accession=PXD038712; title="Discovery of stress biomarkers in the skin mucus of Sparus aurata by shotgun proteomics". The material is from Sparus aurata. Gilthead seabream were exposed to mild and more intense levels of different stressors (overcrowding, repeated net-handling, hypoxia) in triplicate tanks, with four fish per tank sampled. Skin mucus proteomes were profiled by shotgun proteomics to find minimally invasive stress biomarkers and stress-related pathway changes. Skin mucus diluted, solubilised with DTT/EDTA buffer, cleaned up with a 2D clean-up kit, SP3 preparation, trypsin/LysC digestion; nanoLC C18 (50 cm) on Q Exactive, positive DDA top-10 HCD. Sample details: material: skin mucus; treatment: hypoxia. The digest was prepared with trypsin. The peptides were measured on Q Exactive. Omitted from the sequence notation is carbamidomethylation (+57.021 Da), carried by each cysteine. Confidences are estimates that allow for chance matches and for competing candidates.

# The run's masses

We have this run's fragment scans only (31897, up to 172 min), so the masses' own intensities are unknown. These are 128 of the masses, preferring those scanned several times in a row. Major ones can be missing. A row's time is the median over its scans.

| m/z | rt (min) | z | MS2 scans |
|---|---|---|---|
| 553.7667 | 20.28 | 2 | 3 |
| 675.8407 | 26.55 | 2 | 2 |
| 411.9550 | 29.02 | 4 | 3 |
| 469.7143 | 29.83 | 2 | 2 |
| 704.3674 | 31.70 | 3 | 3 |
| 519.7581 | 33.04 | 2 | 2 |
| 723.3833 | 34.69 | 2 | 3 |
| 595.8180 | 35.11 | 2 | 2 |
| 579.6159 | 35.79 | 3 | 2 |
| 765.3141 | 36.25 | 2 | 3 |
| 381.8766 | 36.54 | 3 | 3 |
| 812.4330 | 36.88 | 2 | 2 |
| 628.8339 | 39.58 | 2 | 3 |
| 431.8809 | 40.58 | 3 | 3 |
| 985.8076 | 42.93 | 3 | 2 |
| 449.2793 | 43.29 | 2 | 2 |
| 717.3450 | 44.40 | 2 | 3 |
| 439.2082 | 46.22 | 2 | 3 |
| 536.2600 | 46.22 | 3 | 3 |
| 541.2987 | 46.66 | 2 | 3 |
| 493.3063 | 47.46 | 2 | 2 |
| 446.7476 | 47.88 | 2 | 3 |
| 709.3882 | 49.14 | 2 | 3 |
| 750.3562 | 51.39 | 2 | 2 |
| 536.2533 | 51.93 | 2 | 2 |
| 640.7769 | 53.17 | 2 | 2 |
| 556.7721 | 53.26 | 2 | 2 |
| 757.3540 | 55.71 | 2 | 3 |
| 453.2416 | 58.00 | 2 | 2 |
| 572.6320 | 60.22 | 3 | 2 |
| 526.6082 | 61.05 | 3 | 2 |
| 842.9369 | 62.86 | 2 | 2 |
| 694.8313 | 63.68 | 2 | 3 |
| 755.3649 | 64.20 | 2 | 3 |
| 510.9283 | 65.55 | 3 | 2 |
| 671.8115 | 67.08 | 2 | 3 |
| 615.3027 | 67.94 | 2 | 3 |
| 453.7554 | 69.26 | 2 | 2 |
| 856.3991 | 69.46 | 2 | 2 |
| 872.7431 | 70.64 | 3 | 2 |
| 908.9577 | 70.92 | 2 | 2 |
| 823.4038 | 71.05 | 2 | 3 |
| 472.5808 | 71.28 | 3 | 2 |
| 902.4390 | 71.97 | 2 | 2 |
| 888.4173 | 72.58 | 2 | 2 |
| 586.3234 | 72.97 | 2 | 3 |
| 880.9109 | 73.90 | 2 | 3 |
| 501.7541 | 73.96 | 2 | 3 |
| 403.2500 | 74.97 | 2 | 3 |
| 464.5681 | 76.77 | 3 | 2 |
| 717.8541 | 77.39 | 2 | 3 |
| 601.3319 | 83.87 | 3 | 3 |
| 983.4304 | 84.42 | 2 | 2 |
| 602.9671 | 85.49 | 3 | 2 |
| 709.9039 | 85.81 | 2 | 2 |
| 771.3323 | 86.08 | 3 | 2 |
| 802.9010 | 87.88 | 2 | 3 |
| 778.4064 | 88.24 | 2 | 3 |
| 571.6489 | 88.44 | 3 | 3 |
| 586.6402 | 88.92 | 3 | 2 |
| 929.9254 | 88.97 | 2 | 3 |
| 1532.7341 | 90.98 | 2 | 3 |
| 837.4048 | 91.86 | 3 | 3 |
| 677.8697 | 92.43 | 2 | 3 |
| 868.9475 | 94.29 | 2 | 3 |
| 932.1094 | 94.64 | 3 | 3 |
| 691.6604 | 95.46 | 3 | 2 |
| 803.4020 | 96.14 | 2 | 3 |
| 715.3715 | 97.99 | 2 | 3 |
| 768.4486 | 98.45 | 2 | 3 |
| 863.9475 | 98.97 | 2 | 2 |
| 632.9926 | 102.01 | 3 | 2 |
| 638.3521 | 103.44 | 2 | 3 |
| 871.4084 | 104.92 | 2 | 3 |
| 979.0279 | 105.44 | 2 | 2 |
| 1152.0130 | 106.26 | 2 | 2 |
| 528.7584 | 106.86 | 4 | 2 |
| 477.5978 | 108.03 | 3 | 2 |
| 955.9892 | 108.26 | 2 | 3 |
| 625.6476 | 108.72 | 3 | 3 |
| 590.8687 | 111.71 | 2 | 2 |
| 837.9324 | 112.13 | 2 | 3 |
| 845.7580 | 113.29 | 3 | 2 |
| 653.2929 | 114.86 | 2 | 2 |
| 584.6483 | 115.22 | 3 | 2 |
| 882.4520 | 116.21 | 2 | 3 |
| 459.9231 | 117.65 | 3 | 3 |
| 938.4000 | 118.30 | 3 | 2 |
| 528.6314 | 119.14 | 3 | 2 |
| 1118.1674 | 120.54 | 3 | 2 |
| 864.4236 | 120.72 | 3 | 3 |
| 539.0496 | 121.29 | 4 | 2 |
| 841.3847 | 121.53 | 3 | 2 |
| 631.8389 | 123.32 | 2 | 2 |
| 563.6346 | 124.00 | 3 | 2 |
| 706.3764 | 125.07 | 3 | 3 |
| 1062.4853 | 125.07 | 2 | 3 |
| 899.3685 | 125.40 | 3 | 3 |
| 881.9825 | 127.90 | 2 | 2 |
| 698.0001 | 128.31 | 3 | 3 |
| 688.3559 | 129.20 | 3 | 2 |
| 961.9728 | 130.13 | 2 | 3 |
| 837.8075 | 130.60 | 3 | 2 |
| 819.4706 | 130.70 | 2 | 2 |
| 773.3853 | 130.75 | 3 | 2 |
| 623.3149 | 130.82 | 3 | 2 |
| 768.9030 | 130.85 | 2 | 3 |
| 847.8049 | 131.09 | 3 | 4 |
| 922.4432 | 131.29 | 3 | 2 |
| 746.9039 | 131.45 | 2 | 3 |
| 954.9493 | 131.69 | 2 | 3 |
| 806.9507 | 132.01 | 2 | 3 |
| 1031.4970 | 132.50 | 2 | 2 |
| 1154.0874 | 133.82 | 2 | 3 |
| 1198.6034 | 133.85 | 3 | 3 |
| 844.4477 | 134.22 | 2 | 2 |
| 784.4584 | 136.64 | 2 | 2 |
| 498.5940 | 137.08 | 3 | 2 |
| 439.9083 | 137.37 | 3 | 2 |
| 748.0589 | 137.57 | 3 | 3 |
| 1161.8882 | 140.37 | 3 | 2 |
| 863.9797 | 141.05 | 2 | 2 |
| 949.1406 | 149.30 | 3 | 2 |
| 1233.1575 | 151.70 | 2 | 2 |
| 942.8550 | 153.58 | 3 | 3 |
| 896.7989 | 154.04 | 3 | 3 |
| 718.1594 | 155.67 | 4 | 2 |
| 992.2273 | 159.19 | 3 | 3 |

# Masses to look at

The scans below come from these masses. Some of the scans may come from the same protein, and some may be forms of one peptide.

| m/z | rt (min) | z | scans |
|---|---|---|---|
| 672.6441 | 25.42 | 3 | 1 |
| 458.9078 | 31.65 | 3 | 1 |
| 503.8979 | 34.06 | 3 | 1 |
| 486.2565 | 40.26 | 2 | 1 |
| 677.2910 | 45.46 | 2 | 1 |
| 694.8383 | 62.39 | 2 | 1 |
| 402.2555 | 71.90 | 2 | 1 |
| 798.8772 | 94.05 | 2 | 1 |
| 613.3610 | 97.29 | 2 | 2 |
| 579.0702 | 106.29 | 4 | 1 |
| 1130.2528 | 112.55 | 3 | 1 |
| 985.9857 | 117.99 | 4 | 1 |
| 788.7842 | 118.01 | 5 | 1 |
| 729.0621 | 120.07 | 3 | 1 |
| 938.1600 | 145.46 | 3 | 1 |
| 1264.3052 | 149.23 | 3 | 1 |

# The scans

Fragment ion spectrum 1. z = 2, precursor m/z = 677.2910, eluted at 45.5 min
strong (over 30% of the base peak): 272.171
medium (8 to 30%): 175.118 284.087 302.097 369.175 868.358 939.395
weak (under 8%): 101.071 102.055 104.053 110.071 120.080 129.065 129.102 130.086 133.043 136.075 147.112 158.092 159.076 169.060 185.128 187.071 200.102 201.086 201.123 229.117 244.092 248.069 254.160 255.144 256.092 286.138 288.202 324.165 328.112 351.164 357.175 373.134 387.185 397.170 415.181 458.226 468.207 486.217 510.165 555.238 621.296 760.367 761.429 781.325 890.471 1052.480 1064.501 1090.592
Annotated peaks: 272.171: y2 | 939.395: y8 | 868.358: y7 | 302.097: b3 | 284.087: b3-H2O | 175.118: y1 | 781.325: y6 | 397.170: b4-H2O | 201.123: internal-DI-CO | 387.185: a4 | 169.060: b2-H2O | 255.144: y2-NH3 | 468.207: b5-H2O | 621.296: y5 | 136.075: imm(Y) | 102.055: a1 | 486.217: b5 | 159.076: a2 | 458.226: a5 | 248.069: internal-SC | 415.181: b4 | 185.128: internal-IA | 286.138: internal-GDI | 133.043: imm(C(cam)) | 229.117: internal-DI | 254.160: y2-H2O | 555.238: b6-H2O | 1052.480: y9 | 187.071: b2 | 510.165: internal-CYAD | 357.175: internal-GDIA | 158.092: y1-NH3
Ranking:
1. EGDIASCYADPR 99%
From: UDP-glucose 4-epimerase (GALE, A0A671YU19)

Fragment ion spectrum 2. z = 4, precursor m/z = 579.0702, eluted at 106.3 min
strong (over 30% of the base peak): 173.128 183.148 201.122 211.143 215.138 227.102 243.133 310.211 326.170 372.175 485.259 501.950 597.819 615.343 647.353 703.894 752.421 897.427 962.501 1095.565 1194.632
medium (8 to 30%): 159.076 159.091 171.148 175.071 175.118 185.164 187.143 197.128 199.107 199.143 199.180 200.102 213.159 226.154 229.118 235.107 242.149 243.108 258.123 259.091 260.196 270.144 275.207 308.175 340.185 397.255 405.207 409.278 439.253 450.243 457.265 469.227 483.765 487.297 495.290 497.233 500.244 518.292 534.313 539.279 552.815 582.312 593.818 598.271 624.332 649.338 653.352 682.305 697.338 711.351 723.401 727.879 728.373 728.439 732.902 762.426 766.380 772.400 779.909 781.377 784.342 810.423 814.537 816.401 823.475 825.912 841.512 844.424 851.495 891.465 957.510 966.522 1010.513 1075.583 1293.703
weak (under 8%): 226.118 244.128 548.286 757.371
Annotated peaks: 372.175: b3 | 752.421: y13++ | 243.133: b2 | 501.950: y13+++ | 647.353: y11++ | 215.138: a2 | 485.259: b4 | 326.170: internal-PEV | 310.211: internal-VPL | 597.819: y10++ | 1095.565: y9 | 1194.632: y10 | 703.894: y12++ | 711.351: b6 | 1293.703: y11 | 723.401: y6 | 624.332: y5 | 966.522: y8 | 457.265: a4 | 495.290: y4 | 851.495: y7 | 469.227: internal-EEIP | 275.207: y2 | 810.423: b7 | 439.253: internal-IPEV | 340.185: internal-EIP | 483.765: y8++ | 409.278: internal-VPLV | 582.312: b5 | 653.352: internal-PLVVED | 539.279: y9-H2O++ | 548.286: y9++
Ranking:
1. IEEIPEVPLVVEDKVEGYKK 99%
From: Ribosomal protein L4 (RPL4, A0A671VF19)
Looks chimeric with: SSLSSAQADFNQLAELDHHIK (4+), giving 175.071: b2 | 260.196: y2 | 397.255: y3 | 534.313: y4 | 649.338: y5 | 762.426: y6 | 891.465: y7 | 962.501: y8 | 1075.583: y9

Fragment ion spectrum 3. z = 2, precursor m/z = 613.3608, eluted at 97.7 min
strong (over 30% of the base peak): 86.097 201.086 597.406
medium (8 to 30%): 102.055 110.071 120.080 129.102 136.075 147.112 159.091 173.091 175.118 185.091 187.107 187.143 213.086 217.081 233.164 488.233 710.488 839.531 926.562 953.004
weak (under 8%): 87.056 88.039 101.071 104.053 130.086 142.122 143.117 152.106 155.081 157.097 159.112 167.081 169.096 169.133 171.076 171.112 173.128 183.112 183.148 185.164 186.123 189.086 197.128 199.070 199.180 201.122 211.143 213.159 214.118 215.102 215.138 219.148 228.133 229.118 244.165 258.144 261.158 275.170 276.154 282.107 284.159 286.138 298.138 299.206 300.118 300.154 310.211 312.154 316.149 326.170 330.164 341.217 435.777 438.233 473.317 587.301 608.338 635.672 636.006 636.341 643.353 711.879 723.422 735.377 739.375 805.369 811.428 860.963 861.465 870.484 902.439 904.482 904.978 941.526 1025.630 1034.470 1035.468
Annotated peaks: 86.097: imm(L/I) | 201.086: b2 | 597.406: y5 | 926.562: y8 | 175.118: y1 | 173.091: a2 | 710.488: y6 | 839.531: y7 | 102.055: imm(E) | 1025.630: y9 | 298.138: internal-EVS-H2O | 330.164: internal-SEL | 300.154: b3 | 312.154: internal-SEL-H2O | 316.149: internal-EVS | 299.206: y5++ | 310.211: internal-LPV
Ranking:
1. AEVSELPVIIR 99%
From: Glycine--tRNA ligase (GARS1, A0A671WEN4)

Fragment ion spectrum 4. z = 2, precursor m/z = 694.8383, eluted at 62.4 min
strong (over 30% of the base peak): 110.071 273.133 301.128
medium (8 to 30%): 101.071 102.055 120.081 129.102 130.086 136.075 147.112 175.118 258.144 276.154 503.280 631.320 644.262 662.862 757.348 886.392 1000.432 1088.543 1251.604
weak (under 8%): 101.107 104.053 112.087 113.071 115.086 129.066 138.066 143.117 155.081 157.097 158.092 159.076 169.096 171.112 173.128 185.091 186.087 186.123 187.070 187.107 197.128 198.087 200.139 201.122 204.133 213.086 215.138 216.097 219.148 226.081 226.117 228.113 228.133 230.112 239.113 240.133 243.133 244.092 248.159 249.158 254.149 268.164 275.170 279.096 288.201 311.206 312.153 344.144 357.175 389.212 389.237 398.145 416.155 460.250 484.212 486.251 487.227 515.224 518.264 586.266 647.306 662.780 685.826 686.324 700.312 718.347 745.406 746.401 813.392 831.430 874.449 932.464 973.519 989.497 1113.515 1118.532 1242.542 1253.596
Annotated peaks: 110.071: imm(H) | 273.133: a2 | 301.128: b2 | 129.102: y1-H2O | 147.112: y1 | 1088.543: y9 | 130.086: y1-NH3 | 136.075: imm(Y) | 258.144: y2-H2O | 1251.604: y10 | 1000.432: b8 | 102.055: imm(E) | 644.262: b5 | 503.280: y4 | 886.392: b7 | 757.348: b6 | 276.154: y2 | 416.155: b3 | 398.145: b3-H2O | 357.175: internal-LEN | 243.133: internal-EL | 515.224: b4 | 745.406: y6 | 215.138: internal-EL-CO | 389.237: y3 | 228.133: internal-NL | 244.092: internal-EN | 973.519: y8 | 686.324: p-NH3++ | 874.449: y7 | 344.144: internal-DVE | 1113.515: b9 | 685.826: p-H2O++ | 200.139: internal-NL-CO | 486.251: y4-NH3 | 487.227: a4 | 226.081: internal-EN-H2O | 279.096: internal-YD | 216.097: internal-EN-CO | 101.107: imm(K)
Ranking:
1. HYDVELENLEK 99%
From: non-specific serine/threonine protein kinase (STK10, A0A671X4Z8)

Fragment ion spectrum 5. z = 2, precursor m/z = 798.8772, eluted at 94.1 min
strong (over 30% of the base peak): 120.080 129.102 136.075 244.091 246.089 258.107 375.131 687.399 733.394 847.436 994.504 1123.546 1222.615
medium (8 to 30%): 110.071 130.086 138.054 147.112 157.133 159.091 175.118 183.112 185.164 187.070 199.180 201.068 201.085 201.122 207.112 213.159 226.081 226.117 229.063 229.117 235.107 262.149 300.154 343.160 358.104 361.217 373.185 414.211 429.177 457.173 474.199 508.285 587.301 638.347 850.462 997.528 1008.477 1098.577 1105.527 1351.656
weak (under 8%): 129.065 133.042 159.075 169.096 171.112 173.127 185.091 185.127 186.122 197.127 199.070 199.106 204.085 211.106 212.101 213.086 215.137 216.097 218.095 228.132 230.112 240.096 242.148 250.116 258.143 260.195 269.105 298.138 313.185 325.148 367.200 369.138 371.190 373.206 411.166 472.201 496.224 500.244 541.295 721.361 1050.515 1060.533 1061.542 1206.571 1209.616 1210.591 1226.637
Annotated peaks: 733.394: y6 | 1123.546: y9 | 375.131: b3 | 994.504: y8 | 246.089: b2 | 847.436: y7 | 1222.615: y10 | 120.080: imm(F) | 244.091: internal-NE | 175.118: y1 | 262.149: y2 | 229.063: b2-NH3 | 229.117: internal-EV | 343.160: internal-NEV | 201.122: internal-EV-CO | 358.104: b3-NH3 | 1351.656: y11 | 361.217: y3 | 226.117: internal-PQ | 474.199: b4 | 1105.527: y9-H2O | 508.285: y4 | 457.173: b4-NH3 | 226.081: internal-NE-H2O | 373.185: internal-PQF | 472.201: internal-NEVE | 325.148: internal-NEV-H2O | 216.097: internal-NE-CO | 212.101: internal-NP | 211.106: internal-EV-H2O | 218.095: a2 | 367.200: y6++
Ranking:
1. MNEVEFNPQFVSR 99%
From: Multifunctional methyltransferase subunit TRM112-like protein (TRMT112, A0A671XIG0)
Looks chimeric with: GEALQTFYPTGTALK (2+), giving 147.112: y1 | 187.070: b2 | 258.107: b3 | 260.195: y2 | 371.190: b4 | 687.399: y7 | 850.462: y8 | 997.528: y9 | 1098.577: y10 | 1226.637: y11

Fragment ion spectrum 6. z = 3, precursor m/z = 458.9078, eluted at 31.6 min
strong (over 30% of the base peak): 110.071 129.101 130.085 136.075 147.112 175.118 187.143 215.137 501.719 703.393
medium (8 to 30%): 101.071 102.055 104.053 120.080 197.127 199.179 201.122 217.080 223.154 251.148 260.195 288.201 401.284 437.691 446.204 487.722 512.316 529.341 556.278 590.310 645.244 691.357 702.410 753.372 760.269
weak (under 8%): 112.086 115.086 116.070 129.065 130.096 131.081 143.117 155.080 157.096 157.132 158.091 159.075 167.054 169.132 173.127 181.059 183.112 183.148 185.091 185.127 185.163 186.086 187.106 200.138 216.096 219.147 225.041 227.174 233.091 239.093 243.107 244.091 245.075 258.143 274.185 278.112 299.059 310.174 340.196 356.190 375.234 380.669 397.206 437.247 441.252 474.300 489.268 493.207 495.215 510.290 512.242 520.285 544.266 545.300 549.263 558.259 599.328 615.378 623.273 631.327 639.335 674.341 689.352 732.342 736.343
Annotated peaks: 187.143: y3++ | 110.071: imm(H) | 147.112: y1 | 129.101: y1-H2O | 501.719: b8++ | 130.085: y1-NH3 | 101.071: imm(Q) | 437.691: b7++ | 102.055: imm(E) | 251.148: b2 | 223.154: a2 | 260.195: y2 | 623.273: b5 | 558.259: b9++ | 380.669: b6++ | 493.207: b8-NH3++ | 495.215: b4 | 615.378: y5 | 356.190: internal-NQL
Ranking:
1. HLDEQHNQLLK 99%
From: non-specific serine/threonine protein kinase (STK10, A0A671X4Z8)

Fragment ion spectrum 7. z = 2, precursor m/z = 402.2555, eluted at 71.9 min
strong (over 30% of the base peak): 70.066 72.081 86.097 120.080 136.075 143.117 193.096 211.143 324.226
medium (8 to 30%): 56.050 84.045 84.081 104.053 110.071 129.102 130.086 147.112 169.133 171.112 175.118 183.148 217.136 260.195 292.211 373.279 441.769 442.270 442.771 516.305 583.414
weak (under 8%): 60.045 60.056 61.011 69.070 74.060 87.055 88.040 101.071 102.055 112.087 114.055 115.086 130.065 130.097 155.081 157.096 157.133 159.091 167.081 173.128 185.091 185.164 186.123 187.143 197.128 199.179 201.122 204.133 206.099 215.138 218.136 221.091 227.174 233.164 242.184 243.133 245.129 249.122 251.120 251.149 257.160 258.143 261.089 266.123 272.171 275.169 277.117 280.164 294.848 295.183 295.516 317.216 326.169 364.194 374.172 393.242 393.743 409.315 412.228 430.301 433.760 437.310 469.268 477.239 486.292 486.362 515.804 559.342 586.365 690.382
Annotated peaks: 193.096: a2 | 86.097: imm(L/I) | 70.066: imm(P) | 136.075: imm(Y) | 324.226: internal-PLL | 211.143: internal-PL | 292.211: y5++ | 583.414: y5 | 147.112: y1 | 129.102: y1-H2O | 84.081: imm(K-NH3) | 183.148: internal-PL-CO | 373.279: y3 | 260.195: y2 | 130.086: y1-NH3 | 393.743: p-NH3++ | 486.362: y4 | 221.091: b2 | 199.179: internal-LL-CO | 227.174: internal-LL | 437.310: internal-PLLI | 242.184: y2-H2O
Ranking:
1. GYPLLIK 75%
From: Multifunctional methyltransferase subunit TRM112-like protein (TRMT112, A0A671XIG0), if the peptide is right

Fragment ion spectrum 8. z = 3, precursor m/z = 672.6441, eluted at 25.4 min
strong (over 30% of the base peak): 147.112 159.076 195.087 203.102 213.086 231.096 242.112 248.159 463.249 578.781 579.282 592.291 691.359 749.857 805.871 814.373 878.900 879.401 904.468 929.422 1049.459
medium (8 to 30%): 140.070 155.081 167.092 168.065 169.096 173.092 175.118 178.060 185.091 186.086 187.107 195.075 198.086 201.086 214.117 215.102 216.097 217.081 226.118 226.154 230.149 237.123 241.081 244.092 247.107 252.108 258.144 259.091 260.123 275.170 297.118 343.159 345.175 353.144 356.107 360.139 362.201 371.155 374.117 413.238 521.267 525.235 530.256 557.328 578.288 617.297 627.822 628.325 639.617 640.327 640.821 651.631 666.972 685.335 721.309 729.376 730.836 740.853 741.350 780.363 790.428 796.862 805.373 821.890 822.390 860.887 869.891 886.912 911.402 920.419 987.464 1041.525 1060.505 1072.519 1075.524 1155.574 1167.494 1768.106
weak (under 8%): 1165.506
Annotated peaks: 159.076: b2 | 879.401: y15++ iso1 | 814.373: y14++ | 231.096: internal-TE | 203.102: internal-TE-CO | 147.112: y1 | 463.249: y4 | 691.359: y6 | 929.422: y16++ | 878.900: y15++ | 749.857: y13++ | 592.291: y5 | 805.871: y14-NH3++ | 248.159: y2 | 242.112: b3-H2O | 904.468: y8 | 213.086: internal-TE-H2O | 790.428: y7 | 173.092: y3-NH3++ | 805.373: y14-H2O++ | 685.335: y12++ | 260.123: b3 | 241.081: internal-EE-H2O | 521.267: y9++ | 869.891: y15-H2O++ | 1155.574: y10 | 628.325: y11++ iso1 | 362.201: y3 | 1041.525: y9 | 216.097: internal-TN | 627.822: y11++ | 214.117: internal-VN | 371.155: b4-H2O | 741.350: y13-NH3++ | 259.091: internal-EE | 252.108: internal-NH | 578.288: y10++ | 215.102: internal-DV | 740.853: y13-H2O++ | 345.175: y3-NH3 | 920.419: y16-H2O++ | 187.107: internal-DV-CO | 374.117: internal-EED | 360.139: internal-TEE | 230.149: y2-H2O | 356.107: internal-EED-H2O | 198.086: internal-TN-H2O
Ranking:
1. SATEEEDVNHNVVETNTK 99%
From: M-phase phosphoprotein 6 (mphosph6, A0A671TJ16)

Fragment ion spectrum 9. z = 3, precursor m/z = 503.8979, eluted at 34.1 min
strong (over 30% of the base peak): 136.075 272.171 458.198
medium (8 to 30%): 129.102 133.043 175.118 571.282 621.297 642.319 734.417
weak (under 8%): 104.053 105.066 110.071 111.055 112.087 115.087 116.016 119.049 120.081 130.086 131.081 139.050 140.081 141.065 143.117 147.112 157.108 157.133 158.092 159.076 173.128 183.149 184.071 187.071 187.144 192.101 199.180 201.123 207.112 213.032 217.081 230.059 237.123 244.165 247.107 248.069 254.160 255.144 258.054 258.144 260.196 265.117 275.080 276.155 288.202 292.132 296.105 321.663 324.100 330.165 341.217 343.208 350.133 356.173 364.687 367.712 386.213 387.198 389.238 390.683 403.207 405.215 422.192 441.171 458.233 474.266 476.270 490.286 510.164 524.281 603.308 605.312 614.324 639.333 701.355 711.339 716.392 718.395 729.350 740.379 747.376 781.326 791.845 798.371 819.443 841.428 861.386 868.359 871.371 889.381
Compared with scan 1, this peptide measures about 156.10 Da heavier. Recurring here: scan 1's y1, y2, y5, y6 and y7. Shifted by that mass: scan 1's b3 to 458.198 (b4 here), b4 to 571.282 (b5 here), b5 to 642.319 (b6 here).
Annotated peaks: 272.171: y2 | 136.075: imm(Y) | 458.198: b4 | 571.282: b5 | 175.118: y1 | 642.319: b6 | 133.043: imm(C(cam)) | 621.297: y5 | 711.339: b7-H2O | 614.324: a6 | 729.350: b7 | 889.381: b8 | 868.359: y7 | 458.233: y4 | 255.144: y2-NH3 | 159.076: internal-AS | 141.065: internal-AS-H2O | 861.386: a8 | 248.069: internal-SC | 781.326: y6 | 296.105: internal-CY-CO | 230.059: internal-SC-H2O | 187.071: internal-EG | 321.663: b6++ | 158.092: y1-NH3 | 701.355: a7 | 112.087: imm(R-NH3) | 441.171: b4-NH3 | 254.160: y2-H2O | 871.371: b8-H2O | 131.081: internal-AS-CO | 157.108: y1-H2O | 350.133: internal-YAD | 510.164: internal-CYAD | 387.198: y3 | 324.100: internal-CY | 356.173: b7-H2O++
Ranking:
1. REGDIASCYADPR 99%
From: UDP-glucose 4-epimerase (GALE, A0A671YU19)

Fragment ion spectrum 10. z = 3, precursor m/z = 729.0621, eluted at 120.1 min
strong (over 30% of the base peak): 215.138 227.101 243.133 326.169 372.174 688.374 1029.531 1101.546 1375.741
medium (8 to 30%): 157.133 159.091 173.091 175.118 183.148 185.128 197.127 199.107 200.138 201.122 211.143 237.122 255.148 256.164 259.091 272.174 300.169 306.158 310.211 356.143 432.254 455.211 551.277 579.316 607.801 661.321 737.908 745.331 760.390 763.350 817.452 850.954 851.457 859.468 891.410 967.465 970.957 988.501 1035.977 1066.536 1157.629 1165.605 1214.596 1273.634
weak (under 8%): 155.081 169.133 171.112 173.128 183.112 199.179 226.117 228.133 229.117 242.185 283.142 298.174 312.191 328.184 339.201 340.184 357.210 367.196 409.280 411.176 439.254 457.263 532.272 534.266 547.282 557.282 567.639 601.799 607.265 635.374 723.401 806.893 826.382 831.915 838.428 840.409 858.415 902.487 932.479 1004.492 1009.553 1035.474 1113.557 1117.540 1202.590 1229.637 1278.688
Relative to scan 2, the neutral mass is about 128.09 Da lighter. Shared peaks include that scan's b2 and b3. Moved by the same mass: that scan's y4 to 367.196 (y3 here), y7 to 723.401 (y6 here), y8 to 838.428 (y7 here), y9 to 967.465 (y8 here), y10 to 1066.536 (y9 here).
Annotated peaks: 243.133: b2 | 372.174: b3 | 1375.741: y12 | 215.138: a2 | 326.169: internal-PEV | 688.374: y12++ | 851.457: y15++ iso1 | 1066.536: y9 | 850.954: y15++ | 310.211: internal-VPL | 967.465: y8 | 1165.605: y10 | 737.908: y13++ | 723.401: y6 | 367.196: y3 | 838.428: y7 | 1278.688: y11 | 635.374: internal-PEVPLV | 409.280: internal-VPLV | 340.184: internal-EIP | 328.184: internal-VVE | 439.254: internal-IPEV
Ranking:
1. IEEIPEVPLVVEDKVEGYK 99%
From: Ribosomal protein L4 (RPL4, A0A671VF19)
Looks chimeric with: AIATPIQGVWDMR (2+), giving 175.118: y1 | 185.128: b2 | 256.164: b3 | 306.158: y2 | 357.210: b4 | 607.265: y4 | 763.350: y6 | 891.410: y7 | 1004.492: y8 | 1101.546: y9 | 1202.590: y10 | 1273.634: y11

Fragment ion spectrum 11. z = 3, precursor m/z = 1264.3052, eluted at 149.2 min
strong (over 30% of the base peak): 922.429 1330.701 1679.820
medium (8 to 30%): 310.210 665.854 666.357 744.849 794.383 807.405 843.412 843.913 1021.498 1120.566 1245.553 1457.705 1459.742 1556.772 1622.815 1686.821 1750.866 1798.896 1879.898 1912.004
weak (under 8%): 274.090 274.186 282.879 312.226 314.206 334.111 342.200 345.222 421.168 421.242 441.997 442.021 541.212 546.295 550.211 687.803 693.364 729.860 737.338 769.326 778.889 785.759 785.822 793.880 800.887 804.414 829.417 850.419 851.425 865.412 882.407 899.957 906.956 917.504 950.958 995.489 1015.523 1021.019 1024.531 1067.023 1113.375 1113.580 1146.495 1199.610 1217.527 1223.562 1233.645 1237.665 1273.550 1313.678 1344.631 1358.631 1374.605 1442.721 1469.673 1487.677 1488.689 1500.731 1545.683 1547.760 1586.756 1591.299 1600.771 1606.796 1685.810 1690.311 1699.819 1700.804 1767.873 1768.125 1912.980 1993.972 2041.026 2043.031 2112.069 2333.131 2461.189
Annotated peaks: 1330.701: y12 | 1679.820: y15 | 922.429: y8 | 1021.498: y9 | 1459.742: y13 | 807.405: y7 | 1120.566: y10 | 1622.815: y14 | 843.913: b17++ iso1 | 1750.866: y16 | 666.357: y12++ iso1 | 843.412: b17++ | 1912.004: b19 | 1879.898: y17 | 1556.772: b16 | 310.210: internal-PIV | 1686.821: b17 iso1 | 1798.896: b18 | 665.854: y12++ | 1457.705: b15 | 1685.810: b17 | 546.295: y5 | 1233.645: y11 | 899.957: b18++ | 778.889: b16++ | 2461.189: b24 | 342.200: internal-VEL | 1442.721: y13-NH3 | 804.414: b9 | 1313.678: y12-NH3 | 312.226: b3 | 345.222: y3 | 2041.026: b20 | 917.504: b10 | 1358.631: b14 | 274.186: y2 | 314.206: internal-LVT | 693.364: y6 | 1021.019: b20++ | 421.168: internal-EAGY | 2112.069: b21
Ranking:
1. VLVTGGGGYIGSHCVVELIEAGYEPIVVDNFSNAVR 99%
From: UDP-glucose 4-epimerase (GALE, A0A671YU19)

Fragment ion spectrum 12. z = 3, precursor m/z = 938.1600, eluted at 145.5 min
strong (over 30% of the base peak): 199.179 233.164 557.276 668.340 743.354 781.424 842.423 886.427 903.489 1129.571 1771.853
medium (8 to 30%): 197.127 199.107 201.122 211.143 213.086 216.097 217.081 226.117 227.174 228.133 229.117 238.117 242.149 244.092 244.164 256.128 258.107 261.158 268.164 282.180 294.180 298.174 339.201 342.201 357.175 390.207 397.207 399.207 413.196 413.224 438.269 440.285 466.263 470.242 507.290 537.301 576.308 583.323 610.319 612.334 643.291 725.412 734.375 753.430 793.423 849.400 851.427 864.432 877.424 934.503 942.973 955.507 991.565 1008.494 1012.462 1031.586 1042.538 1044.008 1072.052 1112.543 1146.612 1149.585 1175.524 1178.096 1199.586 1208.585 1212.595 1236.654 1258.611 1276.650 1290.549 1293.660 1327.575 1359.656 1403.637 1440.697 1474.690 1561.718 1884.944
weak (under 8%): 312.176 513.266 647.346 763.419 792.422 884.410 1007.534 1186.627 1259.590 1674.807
Annotated peaks: 903.489: y8 | 199.179: a2 | 357.175: internal-NIE | 955.507: b16++ | 227.174: b2 | 1146.612: y10 | 294.180: y2 | 1440.697: b12 | 1293.660: y22++ | 1031.586: y9 | 1072.052: y18++ | 610.319: internal-PGLENV | 342.201: b3 | 507.290: y4 | 1212.595: b10 | 197.127: y3++ | 268.164: internal-PGL | 397.207: internal-PGLE | 1007.534: y17++
Ranking:
1. LLDTNIEFHELDLLDKPGLENVFK 99%
From: UDP-glucose 4-epimerase (GALE, A0A671YU19)

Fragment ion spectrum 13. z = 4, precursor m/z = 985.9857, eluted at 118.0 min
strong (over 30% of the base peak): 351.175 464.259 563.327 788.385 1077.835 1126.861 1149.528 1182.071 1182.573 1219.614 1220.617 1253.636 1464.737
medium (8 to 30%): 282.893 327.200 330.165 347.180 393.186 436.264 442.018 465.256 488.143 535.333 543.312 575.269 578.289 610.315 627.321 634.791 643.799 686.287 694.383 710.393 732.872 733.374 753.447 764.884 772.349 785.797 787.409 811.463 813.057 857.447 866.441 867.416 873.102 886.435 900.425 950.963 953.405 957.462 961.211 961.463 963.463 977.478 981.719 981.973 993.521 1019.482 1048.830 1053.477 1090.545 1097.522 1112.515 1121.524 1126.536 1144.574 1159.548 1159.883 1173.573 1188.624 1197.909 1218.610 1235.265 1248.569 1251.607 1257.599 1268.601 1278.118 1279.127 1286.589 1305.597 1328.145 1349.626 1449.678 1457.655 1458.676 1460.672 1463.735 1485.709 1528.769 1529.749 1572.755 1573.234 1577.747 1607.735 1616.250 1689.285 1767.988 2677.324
Annotated peaks: 1149.528: y11 | 351.175: b3 | 464.259: b4 | 1126.861: y31+++ iso1 | 1182.573: y21++ iso1 | 563.327: b5 | 1182.071: y21++ | 788.385: y21+++ | 953.405: y9 | 1159.883: b32+++ iso1 | 1126.536: y31+++ | 535.333: a5 | 327.200: internal-NLV | 1577.747: b15 | 710.393: b6 | 1449.678: y26++ | 575.269: y11++ | 1286.589: y12 | 1235.265: y34+++ | 436.264: a4 | 1019.482: y28+++ | 643.799: y12++ | 1159.548: b32+++ | 1349.626: y24++ | 963.463: b26+++ | 634.791: y12-H2O++ | 1121.524: b31+++ | 578.289: y5 | 1689.285: y31++ | 1173.573: y21-NH3++ | 866.441: b8-H2O | 772.349: y14++
Ranking:
1. VHNLVFSSSATVYGDPQRLPIDEQHPVGGCTNPYGK selected as M+1 85%
From: UDP-glucose 4-epimerase (GALE, A0A671YU19)

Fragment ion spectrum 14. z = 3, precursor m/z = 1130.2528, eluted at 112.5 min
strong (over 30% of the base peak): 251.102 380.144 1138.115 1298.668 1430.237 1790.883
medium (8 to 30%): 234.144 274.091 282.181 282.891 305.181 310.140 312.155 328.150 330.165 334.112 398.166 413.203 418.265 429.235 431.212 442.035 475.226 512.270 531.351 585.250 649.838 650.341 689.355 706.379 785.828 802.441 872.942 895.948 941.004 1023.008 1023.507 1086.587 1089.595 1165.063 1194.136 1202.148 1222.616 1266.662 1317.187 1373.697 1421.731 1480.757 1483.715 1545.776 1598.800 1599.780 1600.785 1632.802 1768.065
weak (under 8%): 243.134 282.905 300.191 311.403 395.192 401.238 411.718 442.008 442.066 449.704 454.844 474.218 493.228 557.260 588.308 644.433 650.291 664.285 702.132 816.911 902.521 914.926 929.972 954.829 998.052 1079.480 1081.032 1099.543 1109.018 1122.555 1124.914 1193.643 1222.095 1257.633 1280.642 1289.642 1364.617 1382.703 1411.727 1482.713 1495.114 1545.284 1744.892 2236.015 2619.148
Annotated peaks: 1138.115: y21++ | 1430.237: y26++ | 282.181: b3-H2O | 585.250: internal-PETEQ | 330.165: internal-TVE | 1194.136: y22-NH3++ iso1 | 1480.757: y27++ | 305.181: y3 | 1545.776: y28++ iso1 | 1317.187: y24++ | 418.265: y4 | 941.004: y17++ | 312.155: internal-TVE-H2O | 531.351: y5 | 512.270: b5-H2O | 1421.731: y26-NH3++ | 872.942: b16-NH3++ | 234.144: y2 | 1089.595: y20++ | 431.212: internal-TVET | 429.235: b4 | 328.150: internal-ETP | 1266.662: y23++ | 1202.148: y22++ | 310.140: internal-ETP-H2O | 644.433: y6 | 929.972: b17++ | 1545.284: y28++ | 300.191: b3 | 1193.643: y22-NH3++ | 401.238: y4-NH3
Ranking:
1. VTVETPETEQPPSLPRPEASQEQVDIIIASK 99%
From: non-specific serine/threonine protein kinase (STK10, A0A671X4Z8)

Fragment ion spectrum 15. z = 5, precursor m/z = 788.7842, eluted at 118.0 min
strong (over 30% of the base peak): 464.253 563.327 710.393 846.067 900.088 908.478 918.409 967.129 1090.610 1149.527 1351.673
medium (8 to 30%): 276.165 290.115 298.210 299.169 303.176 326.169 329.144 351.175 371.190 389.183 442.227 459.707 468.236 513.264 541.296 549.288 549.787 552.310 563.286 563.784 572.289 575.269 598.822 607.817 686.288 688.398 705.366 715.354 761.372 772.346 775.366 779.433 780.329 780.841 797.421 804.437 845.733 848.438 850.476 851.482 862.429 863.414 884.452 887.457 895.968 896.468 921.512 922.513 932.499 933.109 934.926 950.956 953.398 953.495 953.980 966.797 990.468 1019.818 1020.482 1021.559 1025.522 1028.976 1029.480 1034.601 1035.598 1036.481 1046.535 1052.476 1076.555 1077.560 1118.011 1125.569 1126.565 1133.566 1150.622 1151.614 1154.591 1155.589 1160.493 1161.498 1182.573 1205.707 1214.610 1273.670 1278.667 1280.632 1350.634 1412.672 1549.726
Annotated peaks: 1149.527: y11 | 900.088: y24+++ | 563.327: b5 | 464.253: b4 | 967.129: y26+++ iso1 | 846.067: y23+++ iso1 | 710.393: b6 | 575.269: y11++ | 933.109: y25+++ | 351.175: b3 | 1126.565: b11-H2O iso1 | 1125.569: b11-H2O | 966.797: y26+++ | 845.733: y23+++ | 1052.476: y10 | 563.784: b11-H2O++ iso1 | 563.286: b11-H2O++ | 990.468: y27+++ | 326.169: internal-PID | 797.421: b7 | 934.926: y17++ | 772.346: y14++ | 572.289: b11++ | 884.452: b8
Ranking:
1. VHNLVFSSSATVYGDPQRLPIDEQHPVGGCTNPYGK 90%
From: UDP-glucose 4-epimerase (GALE, A0A671YU19)

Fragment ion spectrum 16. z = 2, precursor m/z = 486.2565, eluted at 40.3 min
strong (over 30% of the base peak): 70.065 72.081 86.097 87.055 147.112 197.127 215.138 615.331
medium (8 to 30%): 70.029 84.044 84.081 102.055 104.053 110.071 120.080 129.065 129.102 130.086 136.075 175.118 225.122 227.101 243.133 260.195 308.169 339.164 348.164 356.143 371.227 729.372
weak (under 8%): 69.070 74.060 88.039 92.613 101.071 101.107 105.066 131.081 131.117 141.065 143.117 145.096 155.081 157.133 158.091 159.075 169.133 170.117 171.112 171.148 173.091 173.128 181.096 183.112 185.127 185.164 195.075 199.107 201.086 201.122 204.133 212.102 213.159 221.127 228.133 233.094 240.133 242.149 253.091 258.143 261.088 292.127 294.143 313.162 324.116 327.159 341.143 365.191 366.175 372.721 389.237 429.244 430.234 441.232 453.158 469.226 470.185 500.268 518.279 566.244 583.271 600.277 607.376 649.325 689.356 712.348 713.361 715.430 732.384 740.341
Annotated peaks: none
Ranking: unidentified

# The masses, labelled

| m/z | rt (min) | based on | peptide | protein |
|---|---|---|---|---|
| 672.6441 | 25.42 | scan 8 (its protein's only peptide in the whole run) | SATEEEDVNHNVVETNTK | mphosph6 (rests on one peptide) |
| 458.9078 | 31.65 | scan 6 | HLDEQHNQLLK | STK10 |
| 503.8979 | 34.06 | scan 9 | REGDIASCYADPR | GALE |
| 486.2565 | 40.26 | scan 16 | unassigned | - |
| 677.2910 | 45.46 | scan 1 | EGDIASCYADPR | GALE |
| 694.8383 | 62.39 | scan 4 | HYDVELENLEK | STK10 |
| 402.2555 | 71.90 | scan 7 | GYPLLIK (uncertain) | TRMT112, if the peptide is right |
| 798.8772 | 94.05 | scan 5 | MNEVEFNPQFVSR | TRMT112 |
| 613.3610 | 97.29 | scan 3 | AEVSELPVIIR | GARS1 |
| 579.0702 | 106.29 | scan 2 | IEEIPEVPLVVEDKVEGYKK | RPL4 |
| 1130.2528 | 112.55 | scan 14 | VTVETPETEQPPSLPRPEASQEQVDIIIASK | STK10 |
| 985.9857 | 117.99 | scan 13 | VHNLVFSSSATVYGDPQRLPIDEQHPVGGCTNPYGK selected as M+1 | GALE |
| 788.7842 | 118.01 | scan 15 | VHNLVFSSSATVYGDPQRLPIDEQHPVGGCTNPYGK | GALE |
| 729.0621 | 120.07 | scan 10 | IEEIPEVPLVVEDKVEGYK | RPL4 |
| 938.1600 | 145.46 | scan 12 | LLDTNIEFHELDLLDKPGLENVFK | GALE |
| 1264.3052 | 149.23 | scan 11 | VLVTGGGGYIGSHCVVELIEAGYEPIVVDNFSNAVR | GALE |

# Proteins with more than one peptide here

- Scans 1, 9, 11, 12, 13 and 15: 5 peptides of UDP-glucose 4-epimerase (GALE, A0A671YU19). These scans cover residues 5-40, 55-78, 124-159 and 300-312 of its 363 residues.
- Scans 2 and 10: 2 peptides of Ribosomal protein L4 (RPL4, A0A671VF19). These scans cover residues 144-163 of its 376 residues.
- Scans 4, 6 and 14: 3 peptides of non-specific serine/threonine protein kinase (STK10, A0A671X4Z8). These scans cover residues 450-480, 679-689 and 972-982 of its 1039 residues.